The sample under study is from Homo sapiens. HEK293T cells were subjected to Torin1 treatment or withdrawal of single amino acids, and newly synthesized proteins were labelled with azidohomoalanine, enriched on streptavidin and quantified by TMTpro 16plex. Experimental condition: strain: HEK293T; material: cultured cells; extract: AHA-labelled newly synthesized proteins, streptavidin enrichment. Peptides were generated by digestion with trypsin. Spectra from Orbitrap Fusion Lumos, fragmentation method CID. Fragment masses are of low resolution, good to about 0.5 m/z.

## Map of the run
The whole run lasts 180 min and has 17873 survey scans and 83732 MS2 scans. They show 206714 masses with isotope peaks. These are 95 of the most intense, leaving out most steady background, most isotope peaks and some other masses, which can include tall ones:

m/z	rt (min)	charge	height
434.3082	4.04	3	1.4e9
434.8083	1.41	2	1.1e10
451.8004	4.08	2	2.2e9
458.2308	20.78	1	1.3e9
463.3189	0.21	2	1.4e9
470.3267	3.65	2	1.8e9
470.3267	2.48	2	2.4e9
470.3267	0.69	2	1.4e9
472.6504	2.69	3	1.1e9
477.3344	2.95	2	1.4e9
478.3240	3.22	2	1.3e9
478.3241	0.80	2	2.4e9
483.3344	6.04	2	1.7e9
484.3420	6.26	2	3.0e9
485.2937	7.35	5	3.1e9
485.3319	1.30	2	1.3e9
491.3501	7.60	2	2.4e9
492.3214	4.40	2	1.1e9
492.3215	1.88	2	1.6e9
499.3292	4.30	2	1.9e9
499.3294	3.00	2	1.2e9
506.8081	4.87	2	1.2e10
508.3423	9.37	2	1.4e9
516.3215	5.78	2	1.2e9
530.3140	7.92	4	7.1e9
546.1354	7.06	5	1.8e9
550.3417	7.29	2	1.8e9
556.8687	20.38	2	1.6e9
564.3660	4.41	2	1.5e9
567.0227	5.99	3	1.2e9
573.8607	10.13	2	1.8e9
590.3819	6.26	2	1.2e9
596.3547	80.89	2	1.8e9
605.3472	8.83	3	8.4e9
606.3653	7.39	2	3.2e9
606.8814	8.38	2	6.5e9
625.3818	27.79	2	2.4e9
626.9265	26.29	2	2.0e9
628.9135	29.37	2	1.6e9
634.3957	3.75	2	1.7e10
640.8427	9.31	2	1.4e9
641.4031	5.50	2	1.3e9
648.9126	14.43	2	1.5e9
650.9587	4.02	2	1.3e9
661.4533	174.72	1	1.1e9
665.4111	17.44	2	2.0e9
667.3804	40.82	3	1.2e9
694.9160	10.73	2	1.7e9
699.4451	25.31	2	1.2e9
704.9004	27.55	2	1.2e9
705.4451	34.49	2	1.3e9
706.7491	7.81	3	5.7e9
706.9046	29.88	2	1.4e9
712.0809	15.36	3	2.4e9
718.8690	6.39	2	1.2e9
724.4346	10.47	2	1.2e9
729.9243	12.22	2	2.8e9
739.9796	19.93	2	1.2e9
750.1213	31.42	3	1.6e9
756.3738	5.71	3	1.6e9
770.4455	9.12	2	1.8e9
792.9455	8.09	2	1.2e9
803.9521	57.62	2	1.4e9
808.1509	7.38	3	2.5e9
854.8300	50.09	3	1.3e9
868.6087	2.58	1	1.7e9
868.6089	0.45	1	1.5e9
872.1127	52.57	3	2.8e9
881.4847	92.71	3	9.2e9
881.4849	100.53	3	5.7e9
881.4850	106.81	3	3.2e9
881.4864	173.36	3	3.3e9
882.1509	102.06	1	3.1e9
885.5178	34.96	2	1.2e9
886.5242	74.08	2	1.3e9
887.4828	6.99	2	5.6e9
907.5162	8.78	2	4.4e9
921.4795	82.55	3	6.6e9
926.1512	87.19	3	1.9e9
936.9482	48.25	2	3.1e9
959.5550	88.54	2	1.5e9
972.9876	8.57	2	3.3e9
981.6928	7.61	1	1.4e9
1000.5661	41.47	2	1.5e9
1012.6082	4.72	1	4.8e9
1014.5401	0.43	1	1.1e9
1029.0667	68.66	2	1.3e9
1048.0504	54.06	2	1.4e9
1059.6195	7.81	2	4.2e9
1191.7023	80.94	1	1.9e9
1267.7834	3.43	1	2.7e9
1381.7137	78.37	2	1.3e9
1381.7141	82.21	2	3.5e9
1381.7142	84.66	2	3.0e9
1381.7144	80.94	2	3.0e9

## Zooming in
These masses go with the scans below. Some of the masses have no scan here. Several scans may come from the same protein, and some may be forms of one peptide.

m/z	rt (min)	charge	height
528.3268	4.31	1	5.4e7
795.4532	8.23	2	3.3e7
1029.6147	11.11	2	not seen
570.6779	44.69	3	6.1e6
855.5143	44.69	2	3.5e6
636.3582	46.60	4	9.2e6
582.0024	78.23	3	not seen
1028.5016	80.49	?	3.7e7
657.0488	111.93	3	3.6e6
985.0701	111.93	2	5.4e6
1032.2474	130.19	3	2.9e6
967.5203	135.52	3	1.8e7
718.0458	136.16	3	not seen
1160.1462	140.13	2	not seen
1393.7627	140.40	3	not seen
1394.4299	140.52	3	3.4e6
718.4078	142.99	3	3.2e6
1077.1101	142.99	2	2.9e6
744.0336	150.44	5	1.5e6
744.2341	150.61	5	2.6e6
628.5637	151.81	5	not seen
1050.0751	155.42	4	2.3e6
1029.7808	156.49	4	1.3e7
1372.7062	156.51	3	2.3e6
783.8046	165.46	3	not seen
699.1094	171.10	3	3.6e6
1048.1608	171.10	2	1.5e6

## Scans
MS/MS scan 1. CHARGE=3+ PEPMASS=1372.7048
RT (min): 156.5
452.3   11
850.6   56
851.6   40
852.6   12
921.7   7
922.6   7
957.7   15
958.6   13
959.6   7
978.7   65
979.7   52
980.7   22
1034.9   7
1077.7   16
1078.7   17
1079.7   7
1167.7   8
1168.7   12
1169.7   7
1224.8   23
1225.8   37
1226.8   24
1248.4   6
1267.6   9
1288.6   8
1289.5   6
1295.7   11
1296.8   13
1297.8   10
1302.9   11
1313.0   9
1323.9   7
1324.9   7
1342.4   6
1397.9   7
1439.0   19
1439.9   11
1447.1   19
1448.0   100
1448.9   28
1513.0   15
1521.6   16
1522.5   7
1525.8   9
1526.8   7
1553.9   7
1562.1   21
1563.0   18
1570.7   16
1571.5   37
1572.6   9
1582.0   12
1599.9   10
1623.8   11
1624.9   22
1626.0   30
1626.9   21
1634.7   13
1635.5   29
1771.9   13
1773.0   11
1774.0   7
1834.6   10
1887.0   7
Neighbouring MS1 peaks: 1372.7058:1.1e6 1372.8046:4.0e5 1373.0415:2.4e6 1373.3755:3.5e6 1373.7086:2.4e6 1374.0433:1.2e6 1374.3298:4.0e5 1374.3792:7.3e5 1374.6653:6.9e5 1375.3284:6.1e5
Fragment assignments: y6 (850.6), y7 (921.7), y8 (978.7), y9 (1077.7), y10 (1224.8), y11 (1323.9), y22++ (1296.8), b1 (452.3), b5 (957.7), b7 (1167.7), b8 (1295.7), b11 (1623.8), b22++ (1447.1), y27-H2O++ (1571.5), b26-H2O++ (1624.9), y8 13C (979.7), y11 13C (1324.9)
Best match: (+304.21)-FPFFNPIQTQVFNTVYNSDDNVFVGAPTGSGK(+304.21)
Confidence in the match: probable
Protein: U5 small nuclear ribonucleoprotein 200 kDa helicase (SNRNP200, O75643)

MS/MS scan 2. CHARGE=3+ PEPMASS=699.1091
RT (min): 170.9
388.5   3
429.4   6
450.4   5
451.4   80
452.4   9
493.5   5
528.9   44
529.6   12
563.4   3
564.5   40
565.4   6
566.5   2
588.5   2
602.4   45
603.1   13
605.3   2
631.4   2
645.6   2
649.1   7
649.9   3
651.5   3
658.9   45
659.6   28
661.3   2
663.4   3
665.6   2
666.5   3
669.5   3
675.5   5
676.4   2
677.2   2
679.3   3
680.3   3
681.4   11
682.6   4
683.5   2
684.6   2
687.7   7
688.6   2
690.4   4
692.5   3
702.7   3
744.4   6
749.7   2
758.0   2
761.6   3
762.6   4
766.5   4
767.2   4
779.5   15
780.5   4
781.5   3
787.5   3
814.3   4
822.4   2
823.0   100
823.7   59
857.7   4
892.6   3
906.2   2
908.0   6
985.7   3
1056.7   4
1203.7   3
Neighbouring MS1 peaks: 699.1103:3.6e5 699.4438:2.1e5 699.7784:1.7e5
Fragment assignments: y1 (451.4), y2 (564.5), y3 (692.5), y4 (779.5), y5 (892.6), b3 (631.4), b5 (857.7), b6 (985.7), b6++ (493.5), b7 (1056.7), b7++ (528.9), b8 (1203.7), b8++ (602.4), b9++ (658.9), b11++ (766.5), b12++ (823.0), y3-NH3 (675.5), y1 13C (452.4), y2 13C (565.4), y4 13C (780.5)
Best match: (+304.21)-INVLLQAFISQLK(+304.21)
Confidence in the match: secure
Protein: U5 small nuclear ribonucleoprotein 200 kDa helicase (SNRNP200, O75643)

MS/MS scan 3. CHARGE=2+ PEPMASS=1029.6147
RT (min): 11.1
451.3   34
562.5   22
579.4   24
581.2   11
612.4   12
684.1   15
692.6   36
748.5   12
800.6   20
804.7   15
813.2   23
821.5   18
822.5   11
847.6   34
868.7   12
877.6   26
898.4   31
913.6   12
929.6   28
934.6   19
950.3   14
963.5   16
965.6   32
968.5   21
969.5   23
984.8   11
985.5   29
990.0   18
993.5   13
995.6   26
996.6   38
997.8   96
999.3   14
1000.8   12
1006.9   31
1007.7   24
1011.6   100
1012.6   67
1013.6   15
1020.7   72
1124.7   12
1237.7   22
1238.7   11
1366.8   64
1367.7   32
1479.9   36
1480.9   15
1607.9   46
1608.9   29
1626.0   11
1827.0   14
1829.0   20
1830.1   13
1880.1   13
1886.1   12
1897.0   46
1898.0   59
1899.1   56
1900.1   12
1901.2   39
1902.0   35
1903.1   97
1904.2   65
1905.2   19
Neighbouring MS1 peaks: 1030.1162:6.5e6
Fragment assignments: y1 (451.3), y2 (579.4), y3 (692.6), y4 (821.5), y5 (934.6), y7++ (748.5), y8++ (813.2), b4 (1124.7), b5 (1237.7), b7 (1479.9), b8 (1607.9), y6++ or b6++ (684.1), b6 or y6 (1366.8), precursor-H2O++ (1020.7), y4 13C (822.5), b5 13C (1238.7), b7 13C (1480.9), b8 13C (1608.9)
Best match: (+304.21)-EEEK(+304.21)LELQK(+304.21)
Confidence in the match: secure
Protein: U5 small nuclear ribonucleoprotein 200 kDa helicase (SNRNP200, O75643)

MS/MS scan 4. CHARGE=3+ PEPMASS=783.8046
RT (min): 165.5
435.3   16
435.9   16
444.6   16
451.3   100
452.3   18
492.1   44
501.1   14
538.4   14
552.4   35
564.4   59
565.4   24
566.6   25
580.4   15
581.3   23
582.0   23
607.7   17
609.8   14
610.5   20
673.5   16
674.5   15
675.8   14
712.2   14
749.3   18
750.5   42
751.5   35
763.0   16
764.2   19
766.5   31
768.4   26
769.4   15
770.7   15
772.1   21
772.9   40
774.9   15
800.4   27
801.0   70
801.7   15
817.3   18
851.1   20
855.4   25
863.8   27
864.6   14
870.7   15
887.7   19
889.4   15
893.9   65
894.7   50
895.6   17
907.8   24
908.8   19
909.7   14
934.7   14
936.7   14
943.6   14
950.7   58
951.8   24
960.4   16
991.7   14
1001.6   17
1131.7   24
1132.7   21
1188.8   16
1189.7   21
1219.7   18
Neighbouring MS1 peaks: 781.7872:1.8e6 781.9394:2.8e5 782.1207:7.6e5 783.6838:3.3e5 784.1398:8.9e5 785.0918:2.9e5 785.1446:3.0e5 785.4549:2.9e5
Fragment assignments: y1 (451.3), y2 (564.4), y3 (750.5), y4 (936.7), y8++ (675.8), b4 (673.5), b6 (887.7), b7++ (501.1), b8 (1131.7), b8++ (566.6), b9 (1188.8), b12++ (800.4), b13++ (893.9), b7-H2O++ (492.1), y1 13C (452.3), y2 13C (565.4), b8 13C (1132.7)
Best match: (+304.21)-IIAAITLMGPQWWLK(+304.21)
Confidence in the match: secure
Protein: E3 ubiquitin-protein ligase MARCHF6 (MARCHF6, O60337)

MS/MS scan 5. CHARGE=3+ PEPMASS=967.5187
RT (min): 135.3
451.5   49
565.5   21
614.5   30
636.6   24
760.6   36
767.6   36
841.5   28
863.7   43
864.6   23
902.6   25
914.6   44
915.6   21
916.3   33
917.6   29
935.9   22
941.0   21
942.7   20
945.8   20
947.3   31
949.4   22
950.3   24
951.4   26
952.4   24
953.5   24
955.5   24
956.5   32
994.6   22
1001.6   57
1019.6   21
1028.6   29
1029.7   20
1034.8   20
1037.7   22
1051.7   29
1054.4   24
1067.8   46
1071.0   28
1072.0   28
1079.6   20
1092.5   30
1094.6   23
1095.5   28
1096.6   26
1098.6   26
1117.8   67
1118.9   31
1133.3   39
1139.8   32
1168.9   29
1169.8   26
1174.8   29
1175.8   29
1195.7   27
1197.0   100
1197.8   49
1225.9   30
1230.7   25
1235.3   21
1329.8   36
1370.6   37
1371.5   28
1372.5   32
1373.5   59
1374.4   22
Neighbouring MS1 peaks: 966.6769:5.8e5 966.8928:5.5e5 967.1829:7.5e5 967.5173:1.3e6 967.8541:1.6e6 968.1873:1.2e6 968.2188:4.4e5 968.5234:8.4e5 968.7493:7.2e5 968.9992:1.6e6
Fragment assignments: y1 (451.5), y2 (565.5), y3 (636.6), y4 (767.6), y5 (914.6), y6 (1051.7), y8 (1195.7), y14++ (950.3), b4 (760.6), b7 (1117.8), b8 (1230.7), b9 (1329.8), b16++ (1067.8), b17++ (1133.3), b18++ (1168.9), b19++ or y19-H2O++ (1225.9), y5 13C (915.6), b7 13C (1118.9)
Best match: (+304.21)-QVLDLEDLVFTQGSHFMANK(+304.21)
Confidence in the match: secure
Protein: U5 small nuclear ribonucleoprotein 200 kDa helicase (SNRNP200, O75643)

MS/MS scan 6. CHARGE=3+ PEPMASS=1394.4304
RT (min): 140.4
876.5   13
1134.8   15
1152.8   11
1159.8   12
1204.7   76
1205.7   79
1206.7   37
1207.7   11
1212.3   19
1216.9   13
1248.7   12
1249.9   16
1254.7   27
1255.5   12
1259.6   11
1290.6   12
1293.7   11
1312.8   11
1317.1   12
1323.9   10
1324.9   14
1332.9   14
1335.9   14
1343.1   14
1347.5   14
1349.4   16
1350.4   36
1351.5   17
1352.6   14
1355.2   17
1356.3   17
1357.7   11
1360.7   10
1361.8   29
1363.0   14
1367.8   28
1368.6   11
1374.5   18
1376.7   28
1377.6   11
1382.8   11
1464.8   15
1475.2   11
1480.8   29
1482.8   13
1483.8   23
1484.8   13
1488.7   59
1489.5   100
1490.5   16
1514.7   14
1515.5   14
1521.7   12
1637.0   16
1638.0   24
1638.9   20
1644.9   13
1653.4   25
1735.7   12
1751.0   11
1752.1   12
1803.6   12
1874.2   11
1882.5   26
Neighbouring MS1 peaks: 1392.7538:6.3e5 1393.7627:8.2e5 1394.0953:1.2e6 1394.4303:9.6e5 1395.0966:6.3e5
Fragment assignments: y10 (1204.7), y11 (1637.0), y16++ (1134.8), y20++ (1349.4), y23++ (1514.7), b7 (1152.8), b9 (1367.8), b10 (1482.8), b20++ (1488.7), b10-H2O (1464.8), b5 or y7-NH3 (876.5)
Best match: (+304.21)-IASHYYITNDTVQTYNQLLK(+304.21)PTLSEIELFR selected as M+2
Confidence in the match: uncertain
Other contenders: (+304.21)-IASHYYITN(+0.98)DTVQTYNQLLK(+304.21)PTLSEIELFR selected as M+1 (outside chance)
Protein: U5 small nuclear ribonucleoprotein 200 kDa helicase (SNRNP200, O75643), if the peptide is right

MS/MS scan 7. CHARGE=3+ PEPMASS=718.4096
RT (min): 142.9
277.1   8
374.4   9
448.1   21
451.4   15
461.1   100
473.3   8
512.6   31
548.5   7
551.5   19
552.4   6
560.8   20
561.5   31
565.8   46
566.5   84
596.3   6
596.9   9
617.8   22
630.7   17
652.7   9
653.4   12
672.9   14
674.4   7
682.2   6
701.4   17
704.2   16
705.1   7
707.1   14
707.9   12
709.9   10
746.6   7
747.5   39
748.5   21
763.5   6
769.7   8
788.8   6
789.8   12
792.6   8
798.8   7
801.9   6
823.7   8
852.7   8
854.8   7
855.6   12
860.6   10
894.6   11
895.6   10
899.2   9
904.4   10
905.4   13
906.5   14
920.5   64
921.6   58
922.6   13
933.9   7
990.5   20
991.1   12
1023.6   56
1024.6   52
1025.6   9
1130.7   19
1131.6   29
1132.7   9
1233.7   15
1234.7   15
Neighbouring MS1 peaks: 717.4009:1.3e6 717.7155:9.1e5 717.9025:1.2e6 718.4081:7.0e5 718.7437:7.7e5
Fragment assignments: y7 (920.5), y7++ (461.1), y9 (1130.7), y9++ (565.8), y10++ (630.7), y11++ (704.2), y13++ (801.9), b2 (551.5), b4 (747.5), b5 (894.6), b6 (1023.6), b6++ (512.6), b7++ (560.8), b8 (1233.7), b11-H2O++ (769.7), b2 13C (552.4), b4 13C (748.5)
Best match: (+304.21)-FVPVFEPLPPQYFIR
Confidence in the match: probable
Protein: U5 small nuclear ribonucleoprotein 200 kDa helicase (SNRNP200, O75643)

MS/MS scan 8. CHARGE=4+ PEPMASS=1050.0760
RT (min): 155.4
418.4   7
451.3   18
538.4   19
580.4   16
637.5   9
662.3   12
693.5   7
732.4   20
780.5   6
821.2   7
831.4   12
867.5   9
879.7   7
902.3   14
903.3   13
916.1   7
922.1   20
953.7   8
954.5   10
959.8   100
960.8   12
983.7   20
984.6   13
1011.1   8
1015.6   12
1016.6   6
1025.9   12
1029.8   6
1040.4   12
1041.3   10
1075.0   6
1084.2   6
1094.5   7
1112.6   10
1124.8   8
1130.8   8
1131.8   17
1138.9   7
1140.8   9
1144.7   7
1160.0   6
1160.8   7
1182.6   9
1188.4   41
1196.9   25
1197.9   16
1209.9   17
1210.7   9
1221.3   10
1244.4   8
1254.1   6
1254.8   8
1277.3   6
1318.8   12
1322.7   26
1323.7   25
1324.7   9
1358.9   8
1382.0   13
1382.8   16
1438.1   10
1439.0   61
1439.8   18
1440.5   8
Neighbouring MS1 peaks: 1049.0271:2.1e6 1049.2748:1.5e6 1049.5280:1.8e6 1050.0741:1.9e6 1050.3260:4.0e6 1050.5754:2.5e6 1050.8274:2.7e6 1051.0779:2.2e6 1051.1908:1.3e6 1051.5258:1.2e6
Fragment assignments: y1 (451.3), y2 (538.4), y3 (637.5), y7 (1112.6), y9 (1322.7), b14++ (902.3), b16++ (1040.4), b19++ (1196.9), b20++ (1254.1), b22++ (1382.0), y5-NH3 (879.7), y7-H2O (1094.5), y6 or b15++ (983.7), y9 13C (1323.7)
Best match: (+304.21)-GEGILITSHGELQYYLSLLNQQLPIESQMVSK(+304.21)
Confidence in the match: probable
Protein: U5 small nuclear ribonucleoprotein 200 kDa helicase (SNRNP200, O75643)

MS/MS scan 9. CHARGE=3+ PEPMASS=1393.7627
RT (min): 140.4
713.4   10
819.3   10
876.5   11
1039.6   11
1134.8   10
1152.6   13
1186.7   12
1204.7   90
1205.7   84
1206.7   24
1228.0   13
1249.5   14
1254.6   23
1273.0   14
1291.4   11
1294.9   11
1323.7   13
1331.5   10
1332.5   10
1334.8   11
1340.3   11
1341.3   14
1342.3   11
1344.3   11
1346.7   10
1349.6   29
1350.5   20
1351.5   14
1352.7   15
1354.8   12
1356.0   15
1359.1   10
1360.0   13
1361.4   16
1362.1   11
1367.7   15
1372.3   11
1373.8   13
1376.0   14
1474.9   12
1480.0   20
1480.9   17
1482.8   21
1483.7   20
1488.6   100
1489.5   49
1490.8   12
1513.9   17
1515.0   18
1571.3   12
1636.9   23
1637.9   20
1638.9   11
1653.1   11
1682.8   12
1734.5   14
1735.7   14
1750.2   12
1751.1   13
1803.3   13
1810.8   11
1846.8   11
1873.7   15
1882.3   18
Fragment assignments: y10 (1204.7), y11 (1636.9), y12 (1750.2), y16++ (1134.8), y18++ (1249.5), y24++ (1571.3), b4 (713.4), b5 (876.5), b6 (1039.6), b7 (1152.6), b9 (1367.7), b10 (1482.8), b12 (1682.8), b13 (1810.8), b20++ (1488.6), y10-H2O (1186.7), y20++ or b9-H2O (1349.6), y10 13C (1205.7), b10 13C (1483.7), y11 13C (1637.9), y12 13C (1751.1)
Best match: (+304.21)-IASHYYITNDTVQTYNQLLK(+304.21)PTLSEIELFR
Confidence in the match: probable
Protein: U5 small nuclear ribonucleoprotein 200 kDa helicase (SNRNP200, O75643)

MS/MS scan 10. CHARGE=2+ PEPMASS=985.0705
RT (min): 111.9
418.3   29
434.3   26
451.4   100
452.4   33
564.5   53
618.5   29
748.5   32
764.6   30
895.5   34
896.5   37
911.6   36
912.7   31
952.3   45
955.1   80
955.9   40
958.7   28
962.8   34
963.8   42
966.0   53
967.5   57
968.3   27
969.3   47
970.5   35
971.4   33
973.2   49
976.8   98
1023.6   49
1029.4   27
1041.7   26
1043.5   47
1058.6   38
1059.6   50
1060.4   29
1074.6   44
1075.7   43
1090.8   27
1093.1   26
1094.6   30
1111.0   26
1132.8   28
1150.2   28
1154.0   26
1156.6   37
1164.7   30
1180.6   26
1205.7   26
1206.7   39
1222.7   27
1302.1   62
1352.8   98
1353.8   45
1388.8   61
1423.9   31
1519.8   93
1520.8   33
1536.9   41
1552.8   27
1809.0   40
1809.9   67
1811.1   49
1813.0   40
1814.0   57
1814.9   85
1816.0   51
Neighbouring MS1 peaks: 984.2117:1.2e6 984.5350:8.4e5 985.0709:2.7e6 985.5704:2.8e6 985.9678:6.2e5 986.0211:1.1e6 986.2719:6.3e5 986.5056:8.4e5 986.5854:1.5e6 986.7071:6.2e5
Fragment assignments: y1 (451.4), y2 (564.5), y4 (764.6), y5 (911.6), y6 (1074.6), b1 (434.3), b4 (748.5), b5 (895.5), b6 (1058.6), b7 (1205.7), b6-NH3 (1041.7), y1 13C (452.4)
Best match: (+304.21)-ELSNFYFSIIK(+304.21)
Confidence in the match: secure
Protein: Isoleucine--tRNA ligase, mitochondrial (IARS2, Q9NSE4)

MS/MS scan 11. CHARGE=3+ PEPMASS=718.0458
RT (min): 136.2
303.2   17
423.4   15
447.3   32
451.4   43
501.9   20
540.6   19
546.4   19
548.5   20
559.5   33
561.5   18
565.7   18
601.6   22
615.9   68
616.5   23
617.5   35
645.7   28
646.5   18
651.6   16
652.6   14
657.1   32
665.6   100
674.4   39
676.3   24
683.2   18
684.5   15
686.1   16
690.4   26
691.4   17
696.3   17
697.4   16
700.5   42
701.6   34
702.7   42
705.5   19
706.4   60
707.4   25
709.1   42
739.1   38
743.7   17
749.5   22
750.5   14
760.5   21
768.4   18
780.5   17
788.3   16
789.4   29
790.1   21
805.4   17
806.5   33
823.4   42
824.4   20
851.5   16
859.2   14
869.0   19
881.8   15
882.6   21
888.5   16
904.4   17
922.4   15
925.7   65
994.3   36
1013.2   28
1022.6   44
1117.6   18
Relative to scan 5, the neutral mass is about 748.42 Da lighter. Recurring here: scan 5's b4 and b7. Moved by the same mass: scan 5's y6 to 303.2 (y2 here), y8 to 447.3 (y4 here).
Fragment assignments: y2 (303.2), y4 (447.3), y6 (676.3), y7 (823.4), y8 (922.4), b4 (760.5), b7 (1117.6), b8++ (615.9), b9++ (665.6), b10++ (739.1), b11++ (789.4), b14++ (925.7), b15++ (994.3), y7-H2O (805.4), a3 (617.5), y7 13C (824.4)
Best match: (+304.21)-QVLDLEDLVFTQGSHF
Confidence in the match: secure
Protein: U5 small nuclear ribonucleoprotein 200 kDa helicase (SNRNP200, O75643)

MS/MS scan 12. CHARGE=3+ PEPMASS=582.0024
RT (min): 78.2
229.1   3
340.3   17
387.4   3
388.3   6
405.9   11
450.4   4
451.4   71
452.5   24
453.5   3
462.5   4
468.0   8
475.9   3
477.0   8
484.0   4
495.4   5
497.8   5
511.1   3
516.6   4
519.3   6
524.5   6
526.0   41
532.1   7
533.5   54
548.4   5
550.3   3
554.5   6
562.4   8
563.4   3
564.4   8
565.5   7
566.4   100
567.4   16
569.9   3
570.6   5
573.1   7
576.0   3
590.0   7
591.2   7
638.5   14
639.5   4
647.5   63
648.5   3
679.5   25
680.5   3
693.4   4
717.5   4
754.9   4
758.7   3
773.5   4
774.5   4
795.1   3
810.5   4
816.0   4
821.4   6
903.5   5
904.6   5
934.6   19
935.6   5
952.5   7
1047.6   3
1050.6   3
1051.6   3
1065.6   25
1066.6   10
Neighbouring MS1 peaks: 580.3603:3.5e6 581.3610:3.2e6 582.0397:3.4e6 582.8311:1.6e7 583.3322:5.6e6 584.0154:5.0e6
Fragment assignments: y1 (451.4), y2 (566.4), y3 (679.5), y4 (810.5), y4++ (405.9), y6++ (497.8), y12++ (816.0), b2 (229.1), b8 (821.4), b9 (934.6), b9++ (468.0), b11++ (590.0), b12++ (647.5), y2-H2O (548.4), b12-H2O++ (638.5), b6++ or y3++ (340.3), y7++ or b10++ (533.5), y7 or b10 (1065.6), y1 13C (452.5), y2 13C (567.4), y3 13C (680.5), b9 13C (935.6)
Best match: LDLVHTAALMLDK(+304.21)
Confidence in the match: secure
Protein: U5 small nuclear ribonucleoprotein 200 kDa helicase (SNRNP200, O75643)

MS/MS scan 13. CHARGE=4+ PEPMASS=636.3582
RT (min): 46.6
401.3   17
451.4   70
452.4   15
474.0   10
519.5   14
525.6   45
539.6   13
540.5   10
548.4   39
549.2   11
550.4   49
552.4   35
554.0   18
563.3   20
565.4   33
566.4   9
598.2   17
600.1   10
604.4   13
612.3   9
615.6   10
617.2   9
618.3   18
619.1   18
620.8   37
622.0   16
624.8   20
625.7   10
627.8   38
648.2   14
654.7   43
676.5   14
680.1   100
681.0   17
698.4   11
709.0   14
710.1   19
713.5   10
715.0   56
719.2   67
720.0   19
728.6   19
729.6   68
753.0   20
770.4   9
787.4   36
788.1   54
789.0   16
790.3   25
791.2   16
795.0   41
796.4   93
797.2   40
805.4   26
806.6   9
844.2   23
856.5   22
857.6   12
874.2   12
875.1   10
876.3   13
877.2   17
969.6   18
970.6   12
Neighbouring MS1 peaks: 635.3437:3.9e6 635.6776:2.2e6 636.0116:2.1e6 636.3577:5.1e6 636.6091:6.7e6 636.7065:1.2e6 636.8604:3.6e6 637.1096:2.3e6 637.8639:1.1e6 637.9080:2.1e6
Fragment assignments: y3 (401.3), y8++ (654.7), y9++ (719.2), y10++ (787.4), y10+++ (525.6), y11++ (844.2), b2 (565.4), b4 (856.5), b5 (969.6), b6++ (554.0), b7++ (618.3), b12+++ (715.0), b2 13C (566.4), b4 13C (857.6), b5 13C (970.6)
Best match: (+304.21)-FLYQLHETEK(+304.21)EDLIR
Confidence in the match: secure
Protein: U5 small nuclear ribonucleoprotein 200 kDa helicase (SNRNP200, O75643)

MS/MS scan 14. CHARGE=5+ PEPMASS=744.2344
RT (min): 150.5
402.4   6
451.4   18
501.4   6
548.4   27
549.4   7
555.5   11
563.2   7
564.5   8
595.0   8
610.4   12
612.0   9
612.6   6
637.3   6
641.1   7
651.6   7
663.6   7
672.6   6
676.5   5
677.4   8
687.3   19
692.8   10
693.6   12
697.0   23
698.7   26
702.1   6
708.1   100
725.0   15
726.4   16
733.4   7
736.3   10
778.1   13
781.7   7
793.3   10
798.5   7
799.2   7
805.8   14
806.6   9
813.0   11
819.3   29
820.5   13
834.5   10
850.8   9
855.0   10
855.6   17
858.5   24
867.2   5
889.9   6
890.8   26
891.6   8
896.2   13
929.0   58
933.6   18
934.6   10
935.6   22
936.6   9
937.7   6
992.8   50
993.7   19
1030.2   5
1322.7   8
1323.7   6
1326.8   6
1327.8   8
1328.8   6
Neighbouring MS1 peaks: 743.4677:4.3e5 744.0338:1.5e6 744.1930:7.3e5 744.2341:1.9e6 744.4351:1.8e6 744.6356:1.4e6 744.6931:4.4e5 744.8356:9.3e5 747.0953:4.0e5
Fragment assignments: y1 (451.4), y2 (548.4), y3 (677.4), y4++ (555.5), y5++ (612.0), y6++ (693.6), y8++ (798.5), y9++ (867.2), y15+++ (813.0), y16+++ (850.8), b3 (610.4), b6 (933.6), b9++ (641.1), b10++ (676.5), b12++ (805.8), b13++ (855.0), b15++ (992.8), b16+++ (708.1), b18+++ (778.1), b14++ or y18+++ (929.0), y2 13C (549.4), b6 13C (934.6)
Best match: (+304.21)-SFAPILPHLAEEVFQHIPYIK(+304.21)EPK(+304.21) selected as M+1
Confidence in the match: secure
Protein: Isoleucine--tRNA ligase, mitochondrial (IARS2, Q9NSE4)

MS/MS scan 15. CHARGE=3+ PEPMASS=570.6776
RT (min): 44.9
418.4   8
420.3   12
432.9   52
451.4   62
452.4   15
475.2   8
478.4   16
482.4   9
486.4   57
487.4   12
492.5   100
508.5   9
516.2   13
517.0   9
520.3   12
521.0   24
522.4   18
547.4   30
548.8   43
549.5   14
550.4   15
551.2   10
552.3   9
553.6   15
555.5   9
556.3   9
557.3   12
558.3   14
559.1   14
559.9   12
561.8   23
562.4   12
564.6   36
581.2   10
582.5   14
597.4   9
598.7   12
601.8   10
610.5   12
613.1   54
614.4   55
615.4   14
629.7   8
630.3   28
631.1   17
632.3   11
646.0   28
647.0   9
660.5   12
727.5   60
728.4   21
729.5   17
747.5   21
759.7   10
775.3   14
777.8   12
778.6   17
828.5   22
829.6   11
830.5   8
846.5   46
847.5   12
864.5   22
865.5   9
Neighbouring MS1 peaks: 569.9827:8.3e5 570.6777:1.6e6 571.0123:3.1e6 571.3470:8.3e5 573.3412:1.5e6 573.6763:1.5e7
Fragment assignments: y4 (486.4), y5 (614.4), y6 (727.5), y7 (864.5), y7++ (432.9), y8++ (482.4), y10++ (582.5), b1 (418.4), b2 (547.4), b3 (660.5), b4 (747.5), b5 (846.5), b6++ (492.5), b7++ (548.8), b8++ (613.1), y5-NH3 (597.4), b5-H2O (828.5), precursor-H2O+++ (564.6), y4 13C (487.4), y5 13C (615.4), y6 13C (728.4), b5-H2O 13C (829.6), b5 13C (847.5), y7 13C (865.5)
Best match: (+304.21)-LELSVHLQPITR
Confidence in the match: secure
Protein: U5 small nuclear ribonucleoprotein 200 kDa helicase (SNRNP200, O75643)

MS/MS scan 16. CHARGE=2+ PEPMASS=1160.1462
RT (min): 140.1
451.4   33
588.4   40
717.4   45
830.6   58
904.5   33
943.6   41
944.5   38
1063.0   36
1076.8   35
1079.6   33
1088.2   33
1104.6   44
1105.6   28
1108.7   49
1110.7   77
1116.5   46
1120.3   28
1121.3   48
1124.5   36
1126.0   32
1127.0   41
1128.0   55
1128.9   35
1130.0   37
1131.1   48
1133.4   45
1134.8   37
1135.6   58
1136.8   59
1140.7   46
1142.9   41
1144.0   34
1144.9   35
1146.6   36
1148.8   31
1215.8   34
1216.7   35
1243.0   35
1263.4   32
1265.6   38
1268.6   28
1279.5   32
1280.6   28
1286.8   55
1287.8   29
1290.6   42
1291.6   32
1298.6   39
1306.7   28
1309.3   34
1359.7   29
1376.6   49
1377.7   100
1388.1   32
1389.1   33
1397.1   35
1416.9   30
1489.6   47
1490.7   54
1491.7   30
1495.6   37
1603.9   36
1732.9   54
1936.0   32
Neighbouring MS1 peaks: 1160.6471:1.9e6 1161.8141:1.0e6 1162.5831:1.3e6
Fragment assignments: y7 (904.5), y9 (1104.6), y12 (1376.6), y13 (1489.6), b3 (588.4), b4 (717.4), b5 (830.6), b6 (943.6), b9 (1215.8), b10 (1286.8), y12-NH3 (1359.7), y9 13C (1105.6), b10 13C (1287.8), y13 13C (1490.7)
Best match: (+304.21)-GLIEIISNAAEYENIPIR
Confidence in the match: probable
Protein: U5 small nuclear ribonucleoprotein 200 kDa helicase (SNRNP200, O75643)

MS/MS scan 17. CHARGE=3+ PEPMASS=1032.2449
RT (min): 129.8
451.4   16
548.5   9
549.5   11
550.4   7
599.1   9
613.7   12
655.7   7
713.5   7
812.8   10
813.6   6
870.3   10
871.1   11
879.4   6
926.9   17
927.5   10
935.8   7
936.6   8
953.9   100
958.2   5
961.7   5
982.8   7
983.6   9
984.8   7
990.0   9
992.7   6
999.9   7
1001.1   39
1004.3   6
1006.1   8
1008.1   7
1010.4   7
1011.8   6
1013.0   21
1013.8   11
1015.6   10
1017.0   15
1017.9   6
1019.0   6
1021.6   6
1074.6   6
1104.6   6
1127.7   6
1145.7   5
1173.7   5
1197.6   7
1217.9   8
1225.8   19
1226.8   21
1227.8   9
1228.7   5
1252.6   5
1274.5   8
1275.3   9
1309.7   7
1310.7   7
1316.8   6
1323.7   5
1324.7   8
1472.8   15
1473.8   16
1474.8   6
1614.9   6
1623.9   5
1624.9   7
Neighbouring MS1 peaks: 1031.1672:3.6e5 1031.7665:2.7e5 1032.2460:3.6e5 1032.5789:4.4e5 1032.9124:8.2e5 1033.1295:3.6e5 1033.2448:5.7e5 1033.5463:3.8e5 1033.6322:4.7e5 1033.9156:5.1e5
Fragment assignments: y1 (451.4), y2 (548.5), y8 (1225.8), y8++ (613.7), b13++ (935.8), b18++ (1217.9), b19++ (1274.5)
Best match: (+304.21)-LVEQHGSDIWWTLPPEQLLPK(+304.21)
Confidence in the match: probable
Protein: Isoleucine--tRNA ligase, mitochondrial (IARS2, Q9NSE4)

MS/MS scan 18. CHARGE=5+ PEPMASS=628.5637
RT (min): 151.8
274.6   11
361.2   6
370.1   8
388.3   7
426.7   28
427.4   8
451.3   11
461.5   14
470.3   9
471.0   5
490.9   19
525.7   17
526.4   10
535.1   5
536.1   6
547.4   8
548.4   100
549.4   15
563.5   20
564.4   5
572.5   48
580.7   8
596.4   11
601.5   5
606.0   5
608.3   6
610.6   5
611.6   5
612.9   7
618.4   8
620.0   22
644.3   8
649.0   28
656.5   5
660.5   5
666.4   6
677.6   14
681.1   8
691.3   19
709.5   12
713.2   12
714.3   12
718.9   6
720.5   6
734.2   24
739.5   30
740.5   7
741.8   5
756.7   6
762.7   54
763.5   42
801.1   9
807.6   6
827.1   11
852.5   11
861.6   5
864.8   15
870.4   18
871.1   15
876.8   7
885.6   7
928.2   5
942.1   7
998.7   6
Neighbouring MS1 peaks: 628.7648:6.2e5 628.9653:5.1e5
Fragment assignments: y1 (451.3), y2 (548.4), y3++ (490.9), y4++ (572.5), y7++ (714.3), y13+++ (691.3), y14+++ (734.2), y16+++ (801.1), b4 (739.5), b5 (852.5), b10++ (677.6), b12++ (807.6), b3-H2O (608.3), y2 13C (549.4), b4 13C (740.5)
Best match: (+304.21)-GYTLLSEGIDEMVGIIYK(+304.21)PK(+304.21)
Confidence in the match: secure
Protein: U5 small nuclear ribonucleoprotein 200 kDa helicase (SNRNP200, O75643)

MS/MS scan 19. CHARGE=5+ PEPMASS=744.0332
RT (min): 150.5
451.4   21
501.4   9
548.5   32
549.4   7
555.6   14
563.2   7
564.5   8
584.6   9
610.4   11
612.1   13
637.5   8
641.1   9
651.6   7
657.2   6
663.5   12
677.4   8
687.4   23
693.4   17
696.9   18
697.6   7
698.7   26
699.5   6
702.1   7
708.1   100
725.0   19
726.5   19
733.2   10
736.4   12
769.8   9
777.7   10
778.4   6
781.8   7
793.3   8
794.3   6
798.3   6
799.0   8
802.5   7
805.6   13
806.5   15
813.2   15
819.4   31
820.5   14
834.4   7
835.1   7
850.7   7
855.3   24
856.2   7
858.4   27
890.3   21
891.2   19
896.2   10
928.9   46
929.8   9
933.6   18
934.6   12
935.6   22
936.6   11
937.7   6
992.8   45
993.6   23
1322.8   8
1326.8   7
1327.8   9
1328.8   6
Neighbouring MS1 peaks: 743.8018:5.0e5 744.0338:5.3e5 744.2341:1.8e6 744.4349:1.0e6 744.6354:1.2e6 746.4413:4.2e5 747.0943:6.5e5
Fragment assignments: y1 (451.4), y2 (548.5), y3 (677.4), y4++ (555.6), y5++ (612.1), y15+++ (813.2), y16+++ (850.7), b3 (610.4), b6 (933.6), b8++ (584.6), b9++ (641.1), b12++ (805.6), b13++ (855.3), b15++ (992.8), b16+++ (708.1), b5-H2O (802.5), b14++ or y18+++ (928.9), y2 13C (549.4), b6 13C (934.6)
Best match: (+304.21)-SFAPILPHLAEEVFQHIPYIK(+304.21)EPK(+304.21)
Confidence in the match: secure
Protein: Isoleucine--tRNA ligase, mitochondrial (IARS2, Q9NSE4)

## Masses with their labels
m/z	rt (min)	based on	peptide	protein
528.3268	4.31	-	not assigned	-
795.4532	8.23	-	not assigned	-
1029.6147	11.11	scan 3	(+304.21)-EEEK(+304.21)LELQK(+304.21)	SNRNP200
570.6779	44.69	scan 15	(+304.21)-LELSVHLQPITR	SNRNP200
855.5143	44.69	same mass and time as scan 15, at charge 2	(+304.21)-LELSVHLQPITR	SNRNP200
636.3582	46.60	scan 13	(+304.21)-FLYQLHETEK(+304.21)EDLIR	SNRNP200
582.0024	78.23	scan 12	LDLVHTAALMLDK(+304.21)	SNRNP200
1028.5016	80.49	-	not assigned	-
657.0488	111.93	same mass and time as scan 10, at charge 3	(+304.21)-ELSNFYFSIIK(+304.21)	IARS2
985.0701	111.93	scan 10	(+304.21)-ELSNFYFSIIK(+304.21)	IARS2
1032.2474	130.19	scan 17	(+304.21)-LVEQHGSDIWWTLPPEQLLPK(+304.21)	IARS2
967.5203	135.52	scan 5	(+304.21)-QVLDLEDLVFTQGSHFMANK(+304.21)	SNRNP200
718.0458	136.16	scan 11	(+304.21)-QVLDLEDLVFTQGSHF	SNRNP200
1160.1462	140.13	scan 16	(+304.21)-GLIEIISNAAEYENIPIR	SNRNP200
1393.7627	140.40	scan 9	(+304.21)-IASHYYITNDTVQTYNQLLK(+304.21)PTLSEIELFR	SNRNP200
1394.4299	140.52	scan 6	(+304.21)-IASHYYITNDTVQTYNQLLK(+304.21)PTLSEIELFR selected as M+2 (only a guess)	SNRNP200, if the peptide is right
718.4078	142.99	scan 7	(+304.21)-FVPVFEPLPPQYFIR	SNRNP200
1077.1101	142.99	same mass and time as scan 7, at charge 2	(+304.21)-FVPVFEPLPPQYFIR	SNRNP200
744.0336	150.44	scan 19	(+304.21)-SFAPILPHLAEEVFQHIPYIK(+304.21)EPK(+304.21)	IARS2
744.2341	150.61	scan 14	(+304.21)-SFAPILPHLAEEVFQHIPYIK(+304.21)EPK(+304.21) selected as M+1	IARS2
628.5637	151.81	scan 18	(+304.21)-GYTLLSEGIDEMVGIIYK(+304.21)PK(+304.21)	SNRNP200
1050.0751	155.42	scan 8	(+304.21)-GEGILITSHGELQYYLSLLNQQLPIESQMVSK(+304.21)	SNRNP200
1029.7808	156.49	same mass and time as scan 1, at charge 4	(+304.21)-FPFFNPIQTQVFNTVYNSDDNVFVGAPTGSGK(+304.21)	SNRNP200
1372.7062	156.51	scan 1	(+304.21)-FPFFNPIQTQVFNTVYNSDDNVFVGAPTGSGK(+304.21)	SNRNP200
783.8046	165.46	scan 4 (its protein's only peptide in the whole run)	(+304.21)-IIAAITLMGPQWWLK(+304.21)	MARCHF6 (rests on one peptide)
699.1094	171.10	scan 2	(+304.21)-INVLLQAFISQLK(+304.21)	SNRNP200
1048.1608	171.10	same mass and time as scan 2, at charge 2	(+304.21)-INVLLQAFISQLK(+304.21)	SNRNP200

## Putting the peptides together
- Scans 1, 2, 3, 5, 7, 8, 9, 11, 12, 13, 15, 16 and 18: 13 peptides of U5 small nuclear ribonucleoprotein 200 kDa helicase (SNRNP200, O75643). These scans cover residues 86-105, 359-373, 407-426, 865-896, 954-966, 987-1016, 1031-1039, 1059-1071, 1184-1195, 1255-1269, 1325-1356 and 1844-1861 of its 2136 residues. Scan 6 may belong here too.
- Scans 10, 14, 17 and 19: 3 peptides of Isoleucine--tRNA ligase, mitochondrial (IARS2, Q9NSE4). These scans cover residues 556-576, 793-803 and 833-856 of its 1012 residues.